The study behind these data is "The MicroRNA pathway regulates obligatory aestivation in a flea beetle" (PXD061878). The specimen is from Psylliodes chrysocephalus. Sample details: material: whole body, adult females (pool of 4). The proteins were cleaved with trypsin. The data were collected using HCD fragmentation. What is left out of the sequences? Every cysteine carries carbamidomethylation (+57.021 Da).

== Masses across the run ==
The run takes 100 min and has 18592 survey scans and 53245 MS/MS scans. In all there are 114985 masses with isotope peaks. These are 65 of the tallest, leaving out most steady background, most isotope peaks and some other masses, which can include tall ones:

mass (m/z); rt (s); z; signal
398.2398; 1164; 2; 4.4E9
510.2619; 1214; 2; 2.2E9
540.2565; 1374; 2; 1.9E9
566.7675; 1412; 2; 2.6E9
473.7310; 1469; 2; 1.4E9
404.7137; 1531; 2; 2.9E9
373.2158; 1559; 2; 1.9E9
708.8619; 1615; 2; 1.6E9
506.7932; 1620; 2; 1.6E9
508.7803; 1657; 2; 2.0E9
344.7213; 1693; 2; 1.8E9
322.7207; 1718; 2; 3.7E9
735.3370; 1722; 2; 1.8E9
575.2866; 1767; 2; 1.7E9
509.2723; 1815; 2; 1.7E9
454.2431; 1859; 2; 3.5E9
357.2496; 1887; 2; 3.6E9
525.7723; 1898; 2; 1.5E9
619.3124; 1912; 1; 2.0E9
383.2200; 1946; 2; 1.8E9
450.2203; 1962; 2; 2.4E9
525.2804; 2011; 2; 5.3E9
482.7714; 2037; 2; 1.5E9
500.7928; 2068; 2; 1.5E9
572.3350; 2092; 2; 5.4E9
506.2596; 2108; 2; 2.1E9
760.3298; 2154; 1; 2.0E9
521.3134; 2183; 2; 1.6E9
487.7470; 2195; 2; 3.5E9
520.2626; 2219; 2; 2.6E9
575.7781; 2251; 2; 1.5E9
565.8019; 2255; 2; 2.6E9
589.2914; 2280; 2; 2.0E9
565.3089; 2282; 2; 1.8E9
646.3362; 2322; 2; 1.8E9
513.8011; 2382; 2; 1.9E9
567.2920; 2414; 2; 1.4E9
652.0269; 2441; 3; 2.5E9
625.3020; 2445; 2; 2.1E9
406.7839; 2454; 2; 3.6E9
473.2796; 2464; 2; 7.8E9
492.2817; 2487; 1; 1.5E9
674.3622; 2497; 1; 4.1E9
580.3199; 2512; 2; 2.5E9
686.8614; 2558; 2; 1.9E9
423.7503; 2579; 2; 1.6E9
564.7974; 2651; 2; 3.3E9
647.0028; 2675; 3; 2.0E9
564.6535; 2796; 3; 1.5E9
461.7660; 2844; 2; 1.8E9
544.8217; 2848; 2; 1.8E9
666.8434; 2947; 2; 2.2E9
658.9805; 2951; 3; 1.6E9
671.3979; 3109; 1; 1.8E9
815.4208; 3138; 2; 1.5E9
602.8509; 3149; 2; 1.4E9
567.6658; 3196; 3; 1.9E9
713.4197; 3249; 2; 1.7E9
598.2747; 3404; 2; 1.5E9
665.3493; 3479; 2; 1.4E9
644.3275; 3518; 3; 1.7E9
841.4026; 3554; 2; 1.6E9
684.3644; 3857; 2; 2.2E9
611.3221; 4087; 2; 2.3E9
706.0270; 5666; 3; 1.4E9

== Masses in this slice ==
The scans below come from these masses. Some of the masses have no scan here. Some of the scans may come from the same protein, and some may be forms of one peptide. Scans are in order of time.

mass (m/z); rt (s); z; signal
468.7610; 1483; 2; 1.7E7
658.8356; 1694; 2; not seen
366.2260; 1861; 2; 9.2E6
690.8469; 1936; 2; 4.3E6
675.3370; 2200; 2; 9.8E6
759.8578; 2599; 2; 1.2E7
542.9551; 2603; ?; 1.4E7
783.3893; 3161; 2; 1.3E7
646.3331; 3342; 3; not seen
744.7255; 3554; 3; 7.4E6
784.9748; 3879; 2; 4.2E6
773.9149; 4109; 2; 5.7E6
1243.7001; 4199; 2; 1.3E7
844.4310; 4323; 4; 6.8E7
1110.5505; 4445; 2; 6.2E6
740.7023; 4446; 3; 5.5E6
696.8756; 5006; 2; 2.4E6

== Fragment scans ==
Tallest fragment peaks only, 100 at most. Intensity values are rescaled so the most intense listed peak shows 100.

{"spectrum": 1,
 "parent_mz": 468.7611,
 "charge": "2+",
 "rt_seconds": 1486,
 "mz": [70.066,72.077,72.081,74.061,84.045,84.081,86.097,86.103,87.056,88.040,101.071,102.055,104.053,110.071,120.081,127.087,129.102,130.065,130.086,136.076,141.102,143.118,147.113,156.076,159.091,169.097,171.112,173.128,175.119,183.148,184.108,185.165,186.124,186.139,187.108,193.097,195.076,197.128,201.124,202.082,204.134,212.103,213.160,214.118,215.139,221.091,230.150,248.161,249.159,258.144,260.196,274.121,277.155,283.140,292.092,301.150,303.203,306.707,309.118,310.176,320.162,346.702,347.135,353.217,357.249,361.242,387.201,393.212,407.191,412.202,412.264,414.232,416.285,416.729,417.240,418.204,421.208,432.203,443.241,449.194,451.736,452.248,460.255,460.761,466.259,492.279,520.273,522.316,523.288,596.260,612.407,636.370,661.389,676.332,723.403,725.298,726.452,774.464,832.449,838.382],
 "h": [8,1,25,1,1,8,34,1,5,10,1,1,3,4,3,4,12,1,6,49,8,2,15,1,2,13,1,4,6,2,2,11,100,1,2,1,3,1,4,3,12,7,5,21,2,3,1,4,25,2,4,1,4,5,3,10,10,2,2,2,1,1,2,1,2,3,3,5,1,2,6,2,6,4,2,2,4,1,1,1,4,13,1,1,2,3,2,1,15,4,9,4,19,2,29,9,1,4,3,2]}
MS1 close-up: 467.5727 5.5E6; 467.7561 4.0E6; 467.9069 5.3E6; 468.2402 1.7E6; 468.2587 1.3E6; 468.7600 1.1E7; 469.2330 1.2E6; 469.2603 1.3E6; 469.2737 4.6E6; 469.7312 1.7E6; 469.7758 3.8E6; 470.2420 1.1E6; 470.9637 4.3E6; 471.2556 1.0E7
Explained peaks:
147.113 → y1
204.134 → y2
303.203 → y3
523.288 → y5
636.370 → y6
723.403 → y7
214.118 → b2
301.150 → b3
414.232 → b4
129.102 → y1-H2O
130.086 → y1-NH3
187.108 → y2-NH3
310.176 → y6-NH3^2
283.140 → b3-H2O
87.056 → a1
186.124 → a2
143.118 → internal IG-CO
171.112 → internal IG
173.128 → internal SI-CO
193.097 → internal GY-CO
201.124 → internal SI
221.091 → internal GY
258.144 → internal SIG
320.162 → internal GYV
421.208 → internal SIGY
72.081 → V immonium
84.081 → K-NH3 immonium
86.097 → L/I immonium
136.076 → Y immonium
Assignment: NVSIGYVGK (firm)

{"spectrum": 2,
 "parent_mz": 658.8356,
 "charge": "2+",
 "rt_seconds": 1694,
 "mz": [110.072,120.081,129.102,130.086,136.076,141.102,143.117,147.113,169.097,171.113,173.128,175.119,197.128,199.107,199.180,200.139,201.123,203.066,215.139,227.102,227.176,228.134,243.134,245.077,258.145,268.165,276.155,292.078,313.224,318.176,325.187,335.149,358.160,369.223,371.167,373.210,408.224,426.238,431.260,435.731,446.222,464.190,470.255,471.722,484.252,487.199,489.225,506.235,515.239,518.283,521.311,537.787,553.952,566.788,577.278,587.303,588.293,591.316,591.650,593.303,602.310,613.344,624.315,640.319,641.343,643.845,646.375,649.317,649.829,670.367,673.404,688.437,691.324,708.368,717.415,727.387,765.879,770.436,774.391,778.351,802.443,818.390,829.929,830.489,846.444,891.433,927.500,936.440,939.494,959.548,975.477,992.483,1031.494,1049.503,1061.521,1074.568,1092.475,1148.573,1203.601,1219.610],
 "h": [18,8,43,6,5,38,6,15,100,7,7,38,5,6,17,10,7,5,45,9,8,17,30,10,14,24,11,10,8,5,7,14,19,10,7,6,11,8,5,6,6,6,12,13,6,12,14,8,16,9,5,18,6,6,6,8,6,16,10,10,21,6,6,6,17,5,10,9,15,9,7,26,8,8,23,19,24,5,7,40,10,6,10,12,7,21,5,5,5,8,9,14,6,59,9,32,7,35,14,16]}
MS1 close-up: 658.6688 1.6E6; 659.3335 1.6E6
Explained peaks:
175.119 → y1
335.149 → y2
464.190 → y3
577.278 → y4
691.324 → y5
778.351 → y6
891.433 → y7
446.222 → y7^2
992.483 → y8
1049.503 → y9
1148.573 → y10
1219.610 → y11
169.097 → b2
268.165 → b3
325.187 → b4
426.238 → b5
1031.494 → y9-H2O
408.224 → b5-H2O
521.311 → b6-H2O
141.102 → a2
649.829 → prec-H2O^2
228.134 → internal AVG
258.145 → internal VGT
Assignment: PAVGTISNIECR (firm)

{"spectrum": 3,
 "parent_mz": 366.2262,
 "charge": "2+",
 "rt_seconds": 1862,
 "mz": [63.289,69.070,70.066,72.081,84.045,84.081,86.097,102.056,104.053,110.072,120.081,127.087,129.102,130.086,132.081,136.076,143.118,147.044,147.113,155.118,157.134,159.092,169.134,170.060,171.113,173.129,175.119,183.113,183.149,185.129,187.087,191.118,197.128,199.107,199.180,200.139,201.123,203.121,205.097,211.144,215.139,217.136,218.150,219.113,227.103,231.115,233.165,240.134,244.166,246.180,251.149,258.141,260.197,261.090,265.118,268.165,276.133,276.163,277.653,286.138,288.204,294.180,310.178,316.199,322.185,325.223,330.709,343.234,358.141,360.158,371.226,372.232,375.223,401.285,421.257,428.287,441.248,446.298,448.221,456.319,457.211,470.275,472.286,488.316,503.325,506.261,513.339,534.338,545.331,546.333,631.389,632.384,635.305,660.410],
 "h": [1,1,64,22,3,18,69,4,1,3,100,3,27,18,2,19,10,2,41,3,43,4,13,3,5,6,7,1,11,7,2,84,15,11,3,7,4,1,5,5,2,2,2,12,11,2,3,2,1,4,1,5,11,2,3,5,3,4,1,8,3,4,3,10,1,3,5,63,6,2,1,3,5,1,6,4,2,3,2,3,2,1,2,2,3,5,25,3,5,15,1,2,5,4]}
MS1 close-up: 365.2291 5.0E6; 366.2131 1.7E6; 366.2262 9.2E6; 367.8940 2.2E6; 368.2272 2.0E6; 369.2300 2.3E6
Explained peaks:
147.113 → y1
246.180 → y2
343.234 → y3
456.319 → y4
513.339 → y5
660.410 → y6
330.709 → y6^2
219.113 → b2
276.133 → b3
129.102 → y1-H2O
130.086 → y1-NH3
325.223 → y3-H2O
191.118 → a2
143.118 → internal GI-CO
169.134 → internal PV-CO
171.113 → internal GI
183.149 → internal IP-CO
197.128 → internal PV
205.097 → internal FG
211.144 → internal IP
268.165 → internal GIP
70.066 → P immonium
72.081 → V immonium
84.081 → K-NH3 immonium
86.097 → L/I immonium
120.081 → F immonium
Assignment: AFGIPVK (firm)

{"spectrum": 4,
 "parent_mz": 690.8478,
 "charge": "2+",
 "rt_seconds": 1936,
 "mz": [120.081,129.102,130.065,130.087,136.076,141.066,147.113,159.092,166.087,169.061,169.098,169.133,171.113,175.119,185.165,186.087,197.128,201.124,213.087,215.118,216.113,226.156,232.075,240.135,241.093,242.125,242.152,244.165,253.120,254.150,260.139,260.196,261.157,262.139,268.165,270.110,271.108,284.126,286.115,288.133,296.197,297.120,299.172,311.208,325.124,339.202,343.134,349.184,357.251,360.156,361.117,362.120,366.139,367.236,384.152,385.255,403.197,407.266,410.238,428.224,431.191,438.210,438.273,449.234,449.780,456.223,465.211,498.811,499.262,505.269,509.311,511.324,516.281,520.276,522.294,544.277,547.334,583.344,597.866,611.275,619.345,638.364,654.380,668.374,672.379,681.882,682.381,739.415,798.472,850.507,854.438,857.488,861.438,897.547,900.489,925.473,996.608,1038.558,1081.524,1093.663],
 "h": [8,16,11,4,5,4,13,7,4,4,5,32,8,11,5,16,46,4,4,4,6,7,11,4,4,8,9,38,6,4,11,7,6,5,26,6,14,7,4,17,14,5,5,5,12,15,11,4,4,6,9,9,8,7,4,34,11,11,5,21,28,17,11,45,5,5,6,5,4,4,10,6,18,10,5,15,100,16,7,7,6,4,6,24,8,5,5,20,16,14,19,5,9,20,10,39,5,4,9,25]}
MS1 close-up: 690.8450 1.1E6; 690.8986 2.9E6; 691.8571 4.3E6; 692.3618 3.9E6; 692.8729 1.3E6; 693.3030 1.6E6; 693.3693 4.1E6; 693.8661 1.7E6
Explained peaks:
175.119 → y1
385.255 → y3
668.374 → y6
739.415 → y7
854.438 → y8
925.473 → y9
1038.558 → y10
286.115 → b5
343.134 → b6
456.223 → b7
325.124 → b6-H2O
438.210 → b7-H2O
428.224 → a7
Assignment: GGGGGGIADAPADPLR (firm)

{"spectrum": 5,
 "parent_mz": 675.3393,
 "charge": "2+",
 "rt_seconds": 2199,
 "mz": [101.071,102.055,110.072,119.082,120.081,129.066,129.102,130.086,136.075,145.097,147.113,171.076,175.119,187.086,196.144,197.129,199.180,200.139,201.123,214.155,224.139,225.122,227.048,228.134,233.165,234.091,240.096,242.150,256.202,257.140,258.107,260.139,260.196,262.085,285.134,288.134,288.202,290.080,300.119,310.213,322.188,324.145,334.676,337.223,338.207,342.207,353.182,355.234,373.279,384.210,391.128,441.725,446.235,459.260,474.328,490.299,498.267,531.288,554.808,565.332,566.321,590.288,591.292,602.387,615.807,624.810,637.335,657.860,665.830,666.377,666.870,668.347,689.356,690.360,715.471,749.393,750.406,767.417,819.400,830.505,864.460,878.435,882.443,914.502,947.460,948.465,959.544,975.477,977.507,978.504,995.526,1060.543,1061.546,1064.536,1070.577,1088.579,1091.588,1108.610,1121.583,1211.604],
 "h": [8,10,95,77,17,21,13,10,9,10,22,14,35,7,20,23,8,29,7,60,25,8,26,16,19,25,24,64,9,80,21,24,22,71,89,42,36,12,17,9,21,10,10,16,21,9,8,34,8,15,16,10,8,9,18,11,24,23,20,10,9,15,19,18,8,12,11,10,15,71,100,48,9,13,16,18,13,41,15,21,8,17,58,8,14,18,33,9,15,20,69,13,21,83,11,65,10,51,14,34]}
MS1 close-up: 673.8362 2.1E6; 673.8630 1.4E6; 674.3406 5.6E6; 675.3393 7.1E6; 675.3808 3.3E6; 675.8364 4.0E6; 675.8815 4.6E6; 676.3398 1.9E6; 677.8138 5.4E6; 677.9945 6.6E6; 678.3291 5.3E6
Explained peaks:
147.113 → y1
260.196 → y2
373.279 → y3
474.328 → y4
602.387 → y5
715.471 → y6
830.505 → y7
959.544 → y8
1088.579 → y9
624.810 → y10^2
262.085 → b2
391.128 → b3
129.102 → y1-H2O
130.086 → y1-NH3
1070.577 → y9-H2O
615.807 → y10-H2O^2
234.091 → a2
101.071 → Q immonium
102.055 → E immonium
Assignment: TCEEDIQTIIK (good)

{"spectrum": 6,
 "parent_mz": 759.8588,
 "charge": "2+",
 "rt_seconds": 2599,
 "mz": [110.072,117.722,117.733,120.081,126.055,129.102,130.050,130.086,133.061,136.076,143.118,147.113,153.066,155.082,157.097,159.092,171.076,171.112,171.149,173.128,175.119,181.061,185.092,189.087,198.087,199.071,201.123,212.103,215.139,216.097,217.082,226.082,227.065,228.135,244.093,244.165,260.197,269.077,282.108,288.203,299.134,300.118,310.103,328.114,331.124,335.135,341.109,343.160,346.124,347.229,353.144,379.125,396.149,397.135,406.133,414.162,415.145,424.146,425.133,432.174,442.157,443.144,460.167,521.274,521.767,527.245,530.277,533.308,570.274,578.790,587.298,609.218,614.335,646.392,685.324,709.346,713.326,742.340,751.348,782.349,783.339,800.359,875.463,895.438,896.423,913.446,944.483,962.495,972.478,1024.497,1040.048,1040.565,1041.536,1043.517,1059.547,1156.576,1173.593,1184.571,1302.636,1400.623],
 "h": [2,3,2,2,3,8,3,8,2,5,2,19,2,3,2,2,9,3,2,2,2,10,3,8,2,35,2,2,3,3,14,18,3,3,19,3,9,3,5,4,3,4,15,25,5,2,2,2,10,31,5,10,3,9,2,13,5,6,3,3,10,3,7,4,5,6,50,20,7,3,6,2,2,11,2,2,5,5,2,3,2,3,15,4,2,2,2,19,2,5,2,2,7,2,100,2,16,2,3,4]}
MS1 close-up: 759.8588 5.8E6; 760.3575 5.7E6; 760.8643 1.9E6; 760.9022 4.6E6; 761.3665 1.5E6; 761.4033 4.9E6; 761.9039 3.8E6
Explained peaks:
147.113 → y1
260.197 → y2
347.229 → y3
533.308 → y4
646.392 → y5
875.463 → y7
962.495 → y8
1059.547 → y9
530.277 → y9^2
1173.593 → y10
587.298 → y10^2
1302.636 → y11
217.082 → b2
346.124 → b3
460.167 → b4
129.102 → y1-H2O
130.086 → y1-NH3
944.483 → y8-H2O
1041.536 → y9-H2O
521.274 → y9-H2O^2
521.767 → y9-NH3^2
578.790 → y10-NH3^2
199.071 → b2-H2O
328.114 → b3-H2O
442.157 → b4-H2O
443.144 → b4-NH3
189.087 → a2
432.174 → a4
751.348 → prec-NH3^2
157.097 → internal PS-CO
173.128 → internal SI-CO
185.092 → internal PS
201.123 → internal SI
212.103 → internal NP
216.097 → internal EN-CO
226.082 → internal EN-H2O
244.093 → internal EN
299.134 → internal NPS
331.124 → internal SEN
343.160 → internal NDL
414.162 → internal PSND
527.245 → internal PSNDL
713.326 → internal PSNDLW
159.092 → W immonium
Assignment: ESENPSNDLWSIK (firm)

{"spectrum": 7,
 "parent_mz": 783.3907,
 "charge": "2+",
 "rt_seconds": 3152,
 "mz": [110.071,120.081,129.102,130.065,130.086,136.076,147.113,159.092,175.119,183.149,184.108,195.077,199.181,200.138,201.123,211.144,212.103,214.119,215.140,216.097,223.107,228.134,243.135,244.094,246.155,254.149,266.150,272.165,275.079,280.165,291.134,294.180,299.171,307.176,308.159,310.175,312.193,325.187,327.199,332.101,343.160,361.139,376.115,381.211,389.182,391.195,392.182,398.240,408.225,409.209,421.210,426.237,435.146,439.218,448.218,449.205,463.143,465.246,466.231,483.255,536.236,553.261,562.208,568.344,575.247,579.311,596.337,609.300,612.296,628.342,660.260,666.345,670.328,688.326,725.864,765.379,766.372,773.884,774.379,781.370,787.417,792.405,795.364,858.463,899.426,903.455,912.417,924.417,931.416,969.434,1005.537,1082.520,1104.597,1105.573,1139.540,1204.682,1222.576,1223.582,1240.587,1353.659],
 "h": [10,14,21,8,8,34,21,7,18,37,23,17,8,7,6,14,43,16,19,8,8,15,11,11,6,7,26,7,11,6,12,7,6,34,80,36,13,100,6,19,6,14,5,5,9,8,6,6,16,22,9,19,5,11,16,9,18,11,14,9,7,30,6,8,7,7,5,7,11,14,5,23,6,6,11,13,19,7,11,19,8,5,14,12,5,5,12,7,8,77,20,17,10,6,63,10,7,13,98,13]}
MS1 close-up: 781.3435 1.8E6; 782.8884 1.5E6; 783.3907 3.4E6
Explained peaks:
147.113 → y1
310.175 → y2
439.218 → y3
553.261 → y4
666.345 → y5
781.370 → y6
912.417 → y7
969.434 → y8
1082.520 → y9
1139.540 → y10
1240.587 → y11
1353.659 → y12
725.864 → y13^2
212.103 → b2
325.187 → b3
426.237 → b4
483.255 → b5
596.337 → b6
899.426 → b9
129.102 → y1-H2O
130.086 → y1-NH3
421.210 → y3-H2O
536.236 → y4-NH3
1222.576 → y11-H2O
195.077 → b2-NH3
307.176 → b3-H2O
308.159 → b3-NH3
408.225 → b4-H2O
409.209 → b4-NH3
465.246 → b5-H2O
466.231 → b5-NH3
579.311 → b6-NH3
184.108 → a2
398.240 → a4
568.344 → a6
773.884 → prec-H2O^2
774.379 → prec-NH3^2
183.149 → internal PI-CO
200.138 → internal IN-CO
211.144 → internal PI
215.140 → internal IT
216.097 → internal NE-CO
228.134 → internal IN
244.094 → internal NE
294.180 → internal PIT-H2O
312.193 → internal PIT
343.160 → internal DIN
136.076 → Y immonium
1223.582 → y11-H2O+i
Assignment: NPITGLGMDINEYK as its M+1 isotope (firm)

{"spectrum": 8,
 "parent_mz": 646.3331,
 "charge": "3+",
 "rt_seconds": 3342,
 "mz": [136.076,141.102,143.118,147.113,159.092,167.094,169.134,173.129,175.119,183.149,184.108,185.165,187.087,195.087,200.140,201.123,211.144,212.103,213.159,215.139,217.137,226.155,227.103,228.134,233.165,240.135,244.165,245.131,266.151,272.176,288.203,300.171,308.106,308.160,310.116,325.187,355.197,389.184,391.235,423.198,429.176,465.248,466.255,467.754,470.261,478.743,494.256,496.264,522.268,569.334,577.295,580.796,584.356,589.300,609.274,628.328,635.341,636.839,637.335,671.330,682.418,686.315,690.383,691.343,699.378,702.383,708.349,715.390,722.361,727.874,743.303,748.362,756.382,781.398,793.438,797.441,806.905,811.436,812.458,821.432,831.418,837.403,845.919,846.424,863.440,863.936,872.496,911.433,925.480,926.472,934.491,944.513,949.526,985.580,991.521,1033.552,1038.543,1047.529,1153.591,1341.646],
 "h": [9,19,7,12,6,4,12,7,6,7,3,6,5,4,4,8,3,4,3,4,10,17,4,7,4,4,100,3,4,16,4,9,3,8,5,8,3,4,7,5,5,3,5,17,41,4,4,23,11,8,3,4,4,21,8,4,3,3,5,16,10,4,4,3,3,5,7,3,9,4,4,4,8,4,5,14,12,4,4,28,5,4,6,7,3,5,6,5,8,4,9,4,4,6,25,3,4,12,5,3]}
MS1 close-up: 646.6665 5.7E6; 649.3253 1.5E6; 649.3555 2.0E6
Explained peaks:
147.113 → y1
244.165 → y2
391.235 → y3
811.436 → y6
925.480 → y7
1153.591 → y9
577.295 → y9^2
1341.646 → y11
671.330 → y11^2
727.874 → y12^2
756.382 → y13^2
806.905 → y14^2
863.440 → y15^2
212.103 → b2
325.187 → b3
226.155 → y2-H2O
308.160 → b3-NH3
465.248 → b5-H2O
184.108 → a2
228.134 → internal GLG
136.076 → Y immonium
863.936 → y15^2+i
Assignment: NPITGLGMDINEYKFPK (firm)

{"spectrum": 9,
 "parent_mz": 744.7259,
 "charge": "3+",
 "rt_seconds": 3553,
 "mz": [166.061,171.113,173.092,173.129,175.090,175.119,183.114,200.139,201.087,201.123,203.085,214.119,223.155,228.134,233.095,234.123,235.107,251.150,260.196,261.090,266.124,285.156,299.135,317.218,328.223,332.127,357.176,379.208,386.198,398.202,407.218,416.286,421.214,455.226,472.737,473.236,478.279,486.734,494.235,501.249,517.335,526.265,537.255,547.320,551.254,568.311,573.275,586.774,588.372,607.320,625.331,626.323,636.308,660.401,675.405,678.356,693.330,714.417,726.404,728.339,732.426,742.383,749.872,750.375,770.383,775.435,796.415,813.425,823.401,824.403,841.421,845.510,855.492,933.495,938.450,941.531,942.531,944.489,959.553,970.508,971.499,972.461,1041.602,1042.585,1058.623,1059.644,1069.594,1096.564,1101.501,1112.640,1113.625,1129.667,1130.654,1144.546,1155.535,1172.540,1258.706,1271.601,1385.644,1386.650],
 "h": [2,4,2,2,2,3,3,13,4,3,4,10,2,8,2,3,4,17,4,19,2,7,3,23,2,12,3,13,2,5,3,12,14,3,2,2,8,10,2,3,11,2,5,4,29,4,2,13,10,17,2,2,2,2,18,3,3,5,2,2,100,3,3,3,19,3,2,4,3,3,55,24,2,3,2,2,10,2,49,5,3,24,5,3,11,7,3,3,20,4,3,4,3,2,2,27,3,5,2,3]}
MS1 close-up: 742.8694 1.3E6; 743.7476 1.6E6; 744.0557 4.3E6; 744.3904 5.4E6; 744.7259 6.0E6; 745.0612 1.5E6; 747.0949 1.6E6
Explained peaks:
260.196 → y2
317.218 → y3
416.286 → y4
517.335 → y5
588.372 → y6
675.405 → y7
732.426 → y8
845.510 → y9
959.553 → y10
1058.623 → y11
1129.667 → y12
1258.706 → y13
251.150 → b2
379.208 → b3
478.279 → b4
607.320 → b5
770.383 → b6
841.421 → b7
421.214 → b7^2
972.461 → b8
486.734 → b8^2
1101.501 → b9
551.254 → b9^2
1172.540 → b10
586.774 → b10^2
1271.601 → b11
636.308 → b11^2
1385.644 → b12
693.330 → b12^2
749.872 → b13^2
714.417 → y8-H2O
942.531 → y10-NH3
1041.602 → y11-NH3
1112.640 → y12-NH3
223.155 → a2
742.383 → a6
813.425 → a7
1144.546 → a10
171.113 → internal AV
173.092 → internal AT
173.129 → internal TV-CO
175.090 → internal AM-CO
183.114 → internal TV-H2O
200.139 → internal QV-CO
201.087 → internal EA
201.123 → internal TV
203.085 → internal AM
214.119 → internal VN
228.134 → internal QV
233.095 → internal ME-CO
235.107 → internal YA
261.090 → internal ME
266.124 → internal HQ
285.156 → internal AVN
332.127 → internal AME
357.176 → internal QVE
494.235 → internal HQVE
750.375 → b13^2+i
1386.650 → b12+i
Assignment: LHQVEYAMEAVNLGSATVGLK as its M+2 isotope (firm)

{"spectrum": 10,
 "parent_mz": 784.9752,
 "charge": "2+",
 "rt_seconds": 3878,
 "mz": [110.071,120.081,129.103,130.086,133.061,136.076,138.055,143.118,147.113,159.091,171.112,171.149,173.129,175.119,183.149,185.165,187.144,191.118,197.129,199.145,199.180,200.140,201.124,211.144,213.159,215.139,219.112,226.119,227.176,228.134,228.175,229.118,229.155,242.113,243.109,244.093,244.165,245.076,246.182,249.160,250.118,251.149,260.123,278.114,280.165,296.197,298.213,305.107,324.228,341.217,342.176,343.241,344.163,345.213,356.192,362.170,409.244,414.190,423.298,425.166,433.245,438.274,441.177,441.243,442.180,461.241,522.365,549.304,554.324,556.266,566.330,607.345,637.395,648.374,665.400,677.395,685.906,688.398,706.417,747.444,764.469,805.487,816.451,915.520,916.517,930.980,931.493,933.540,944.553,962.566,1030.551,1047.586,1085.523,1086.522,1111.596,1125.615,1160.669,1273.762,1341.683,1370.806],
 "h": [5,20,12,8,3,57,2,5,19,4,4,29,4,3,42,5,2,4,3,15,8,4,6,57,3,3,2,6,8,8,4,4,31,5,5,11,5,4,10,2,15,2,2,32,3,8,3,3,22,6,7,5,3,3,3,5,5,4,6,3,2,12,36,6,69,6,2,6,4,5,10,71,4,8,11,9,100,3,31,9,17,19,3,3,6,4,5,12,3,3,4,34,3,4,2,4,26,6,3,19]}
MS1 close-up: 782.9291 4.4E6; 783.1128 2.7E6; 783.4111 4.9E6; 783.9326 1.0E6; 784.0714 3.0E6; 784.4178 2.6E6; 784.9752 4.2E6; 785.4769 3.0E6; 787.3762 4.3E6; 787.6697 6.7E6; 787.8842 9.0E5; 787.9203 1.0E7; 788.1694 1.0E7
Explained peaks:
147.113 → y1
246.182 → y2
409.244 → y3
607.345 → y5
706.417 → y6
805.487 → y7
933.540 → y8
1047.586 → y9
1160.669 → y10
1273.762 → y11
1370.806 → y12
685.906 → y12^2
199.145 → b2
296.197 → b3
522.365 → b5
764.469 → b7
129.103 → y1-H2O
130.086 → y1-NH3
229.155 → y2-NH3
688.398 → y6-H2O
916.517 → y8-NH3
1030.551 → y9-NH3
677.395 → y12-NH3^2
747.444 → b7-NH3
171.149 → a2
183.149 → internal PL-CO
197.129 → internal VP
199.180 → internal LL-CO
200.140 → internal LN-CO
211.144 → internal PL
227.176 → internal LL
228.134 → internal LN
243.109 → internal NQ
324.228 → internal PLL
341.217 → internal LLN
342.176 → internal NQV
344.163 → internal PTY-H2O
356.192 → internal LNQ
362.170 → internal PTY
423.298 → internal VPLL
438.274 → internal PLLN
441.243 → internal NQVV
461.241 → internal VPTY
566.330 → internal PLLNQ
665.400 → internal PLLNQV
136.076 → Y immonium
Assignment: VVPLLNQVVPTYVK (firm)

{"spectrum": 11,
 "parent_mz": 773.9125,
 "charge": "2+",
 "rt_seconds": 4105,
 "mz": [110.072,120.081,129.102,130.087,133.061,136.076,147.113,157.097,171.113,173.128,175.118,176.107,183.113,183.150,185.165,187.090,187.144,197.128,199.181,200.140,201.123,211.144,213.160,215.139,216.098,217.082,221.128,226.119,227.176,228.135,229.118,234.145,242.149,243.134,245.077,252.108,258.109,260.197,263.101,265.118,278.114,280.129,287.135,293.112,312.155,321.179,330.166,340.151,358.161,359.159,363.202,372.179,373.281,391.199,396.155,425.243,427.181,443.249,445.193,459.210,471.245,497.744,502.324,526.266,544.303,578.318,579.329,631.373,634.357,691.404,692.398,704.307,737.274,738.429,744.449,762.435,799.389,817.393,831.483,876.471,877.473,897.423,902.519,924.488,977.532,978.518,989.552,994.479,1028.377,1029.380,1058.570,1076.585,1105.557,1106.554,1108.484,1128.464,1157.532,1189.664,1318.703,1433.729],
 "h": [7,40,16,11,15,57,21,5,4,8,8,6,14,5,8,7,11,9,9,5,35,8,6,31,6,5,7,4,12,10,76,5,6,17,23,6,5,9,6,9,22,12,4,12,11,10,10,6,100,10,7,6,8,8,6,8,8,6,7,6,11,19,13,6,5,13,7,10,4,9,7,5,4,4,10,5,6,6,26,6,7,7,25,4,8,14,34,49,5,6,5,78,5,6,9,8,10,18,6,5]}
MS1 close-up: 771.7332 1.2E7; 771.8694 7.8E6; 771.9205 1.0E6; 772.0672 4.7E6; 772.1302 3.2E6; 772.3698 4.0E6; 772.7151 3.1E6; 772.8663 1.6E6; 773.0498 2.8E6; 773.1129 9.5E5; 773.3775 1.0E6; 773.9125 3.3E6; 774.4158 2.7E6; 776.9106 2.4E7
Explained peaks:
147.113 → y1
260.197 → y2
373.281 → y3
502.324 → y4
744.449 → y6
831.483 → y7
902.519 → y8
989.552 → y9
1076.585 → y10
1189.664 → y11
1318.703 → y12
1433.729 → y13
229.118 → b2
358.161 → b3
471.245 → b4
129.102 → y1-H2O
130.087 → y1-NH3
443.249 → y8-NH3^2
1058.570 → y10-H2O
340.151 → b3-H2O
201.123 → a2
330.166 → a3
199.181 → internal LI-CO
215.139 → internal EL-CO
217.082 → internal DE-CO
227.176 → internal LI
243.134 → internal EL
245.077 → internal DE
372.179 → internal LEE
445.193 → internal DELS
459.210 → internal SLEE
Assignment: LDELSSASLEELIK (firm)

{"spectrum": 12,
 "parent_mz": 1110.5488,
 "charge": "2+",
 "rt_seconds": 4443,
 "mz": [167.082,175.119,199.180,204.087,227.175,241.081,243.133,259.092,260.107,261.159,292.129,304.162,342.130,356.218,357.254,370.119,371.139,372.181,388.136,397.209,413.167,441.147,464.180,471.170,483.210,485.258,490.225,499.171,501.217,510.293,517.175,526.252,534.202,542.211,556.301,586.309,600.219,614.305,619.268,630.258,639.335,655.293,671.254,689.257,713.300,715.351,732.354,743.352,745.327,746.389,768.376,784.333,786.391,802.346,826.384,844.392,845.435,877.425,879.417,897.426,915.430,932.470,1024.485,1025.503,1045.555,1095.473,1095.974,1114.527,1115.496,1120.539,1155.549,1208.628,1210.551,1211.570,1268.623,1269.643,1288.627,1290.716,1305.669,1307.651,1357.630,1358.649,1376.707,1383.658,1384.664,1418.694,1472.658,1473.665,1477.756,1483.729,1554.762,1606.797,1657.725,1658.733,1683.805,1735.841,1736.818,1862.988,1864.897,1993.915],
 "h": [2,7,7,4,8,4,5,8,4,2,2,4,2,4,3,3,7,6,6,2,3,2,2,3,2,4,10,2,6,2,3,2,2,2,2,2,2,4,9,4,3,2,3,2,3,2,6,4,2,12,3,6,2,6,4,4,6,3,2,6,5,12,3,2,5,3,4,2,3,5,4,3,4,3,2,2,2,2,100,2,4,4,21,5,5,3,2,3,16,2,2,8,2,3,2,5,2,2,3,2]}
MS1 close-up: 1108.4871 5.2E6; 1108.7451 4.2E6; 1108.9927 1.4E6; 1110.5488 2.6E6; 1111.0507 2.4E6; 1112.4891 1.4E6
Explained peaks:
175.119 → y1
304.162 → y2
490.225 → y4
619.268 → y5
732.354 → y6
845.435 → y7
932.470 → y8
1045.555 → y9
1208.628 → y10
1305.669 → y11
1376.707 → y12
1477.756 → y13
1606.797 → y14
1735.841 → y15
1864.897 → y16
1993.915 → y17
227.175 → b2
356.218 → b3
485.258 → b4
614.305 → b5
743.352 → b6
844.392 → b7
915.430 → b8
1288.627 → b11
826.384 → b7-H2O
897.426 → b8-H2O
199.180 → a2
586.309 → a5
715.351 → a6
241.081 → internal EE-H2O
243.133 → internal LE
259.092 → internal EE
388.136 → internal EEE
501.217 → internal LEEE
517.175 → internal EEEE
Assignment: ILEEEETAPYLSLIEGEER (firm)

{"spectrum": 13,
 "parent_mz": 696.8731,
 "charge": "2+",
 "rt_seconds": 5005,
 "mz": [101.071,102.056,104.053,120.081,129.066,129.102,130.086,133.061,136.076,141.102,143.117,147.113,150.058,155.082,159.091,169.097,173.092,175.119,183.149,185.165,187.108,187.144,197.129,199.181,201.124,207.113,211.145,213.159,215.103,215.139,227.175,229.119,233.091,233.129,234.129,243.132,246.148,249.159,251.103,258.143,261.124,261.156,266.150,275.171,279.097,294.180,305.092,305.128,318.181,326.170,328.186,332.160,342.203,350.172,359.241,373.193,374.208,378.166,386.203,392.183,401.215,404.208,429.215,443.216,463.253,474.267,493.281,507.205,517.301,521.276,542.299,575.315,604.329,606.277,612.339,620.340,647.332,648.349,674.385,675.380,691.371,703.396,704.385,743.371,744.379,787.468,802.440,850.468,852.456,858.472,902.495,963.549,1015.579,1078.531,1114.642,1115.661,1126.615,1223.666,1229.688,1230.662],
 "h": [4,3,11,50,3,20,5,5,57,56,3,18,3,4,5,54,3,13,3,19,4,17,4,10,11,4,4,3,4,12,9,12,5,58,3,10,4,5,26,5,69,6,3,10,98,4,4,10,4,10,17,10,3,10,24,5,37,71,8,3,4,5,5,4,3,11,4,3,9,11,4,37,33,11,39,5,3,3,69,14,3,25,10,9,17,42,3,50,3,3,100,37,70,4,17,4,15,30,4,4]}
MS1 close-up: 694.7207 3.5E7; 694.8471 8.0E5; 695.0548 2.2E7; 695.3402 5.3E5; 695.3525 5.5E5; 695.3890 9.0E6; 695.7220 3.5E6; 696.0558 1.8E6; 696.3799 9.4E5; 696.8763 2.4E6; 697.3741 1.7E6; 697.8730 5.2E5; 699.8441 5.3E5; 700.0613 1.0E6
Explained peaks:
175.119 → y1
359.241 → y3
474.267 → y4
575.315 → y5
674.385 → y6
787.468 → y7
902.495 → y8
1015.579 → y9
1114.642 → y10
279.097 → b2
378.166 → b3
606.277 → b5
251.103 → a2
350.172 → a3
328.186 → internal DVL
342.203 → internal LDI
443.216 → internal DVLD
136.076 → Y immonium
Assignment: YDVLDIVTDLAR (firm)

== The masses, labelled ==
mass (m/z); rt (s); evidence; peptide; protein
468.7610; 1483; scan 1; NVSIGYVGK; Proteasome subunit alpha type (A0A9P0G5Y6)
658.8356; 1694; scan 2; PAVGTISNIECR; Uncharacterized protein (A0A9P0CI90)
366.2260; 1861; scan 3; AFGIPVK; Cyclin-dependent kinase 5 homolog (A0A9P0CJY6)
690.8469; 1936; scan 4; GGGGGGIADAPADPLR; Proteasome subunit alpha type (A0A9P0G5Y6)
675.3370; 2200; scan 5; TCEEDIQTIIK; 26S proteasome regulatory subunit 7 (A0A9P0CI22)
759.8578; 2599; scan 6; ESENPSNDLWSIK; Uncharacterized protein (A0A9P0CI90)
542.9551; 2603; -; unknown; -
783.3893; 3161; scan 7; NPITGLGMDINEYK as its M+1 isotope; Uncharacterized protein (A0A9P0CI90)
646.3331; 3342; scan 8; NPITGLGMDINEYKFPK; Uncharacterized protein (A0A9P0CI90)
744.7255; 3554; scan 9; LHQVEYAMEAVNLGSATVGLK as its M+2 isotope; Proteasome subunit alpha type (A0A9P0G5Y6)
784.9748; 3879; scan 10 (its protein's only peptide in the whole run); VVPLLNQVVPTYVK; Uncharacterized protein (A0A9P0GBK6) (rests on one peptide)
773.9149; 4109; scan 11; LDELSSASLEELIK; Proteasome subunit alpha type (A0A9P0G5Y6)
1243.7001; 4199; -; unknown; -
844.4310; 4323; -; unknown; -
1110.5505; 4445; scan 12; ILEEEETAPYLSLIEGEER; Proteasome subunit alpha type (A0A9P0G5Y6)
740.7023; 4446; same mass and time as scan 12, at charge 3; ILEEEETAPYLSLIEGEER; Proteasome subunit alpha type (A0A9P0G5Y6)
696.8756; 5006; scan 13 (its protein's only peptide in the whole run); YDVLDIVTDLAR; Nuclear pore complex protein (A0A9P0D3I0) (rests on one peptide)

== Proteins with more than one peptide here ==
- Scans 1, 4, 9, 11 and 12: 5 peptides of Proteasome subunit alpha type (PSYICH_LOCUS2508, A0A9P0G5Y6). These scans cover residues 19-39, 176-189, 209-217, 223-241 and 243-258 of its 280 residues.
- Scans 2, 6, 7 and 8: 4 peptides of Uncharacterized protein (PSYICH_LOCUS3910, A0A9P0CI90). These scans cover residues 12-24, 80-91 and 116-132 of its 133 residues.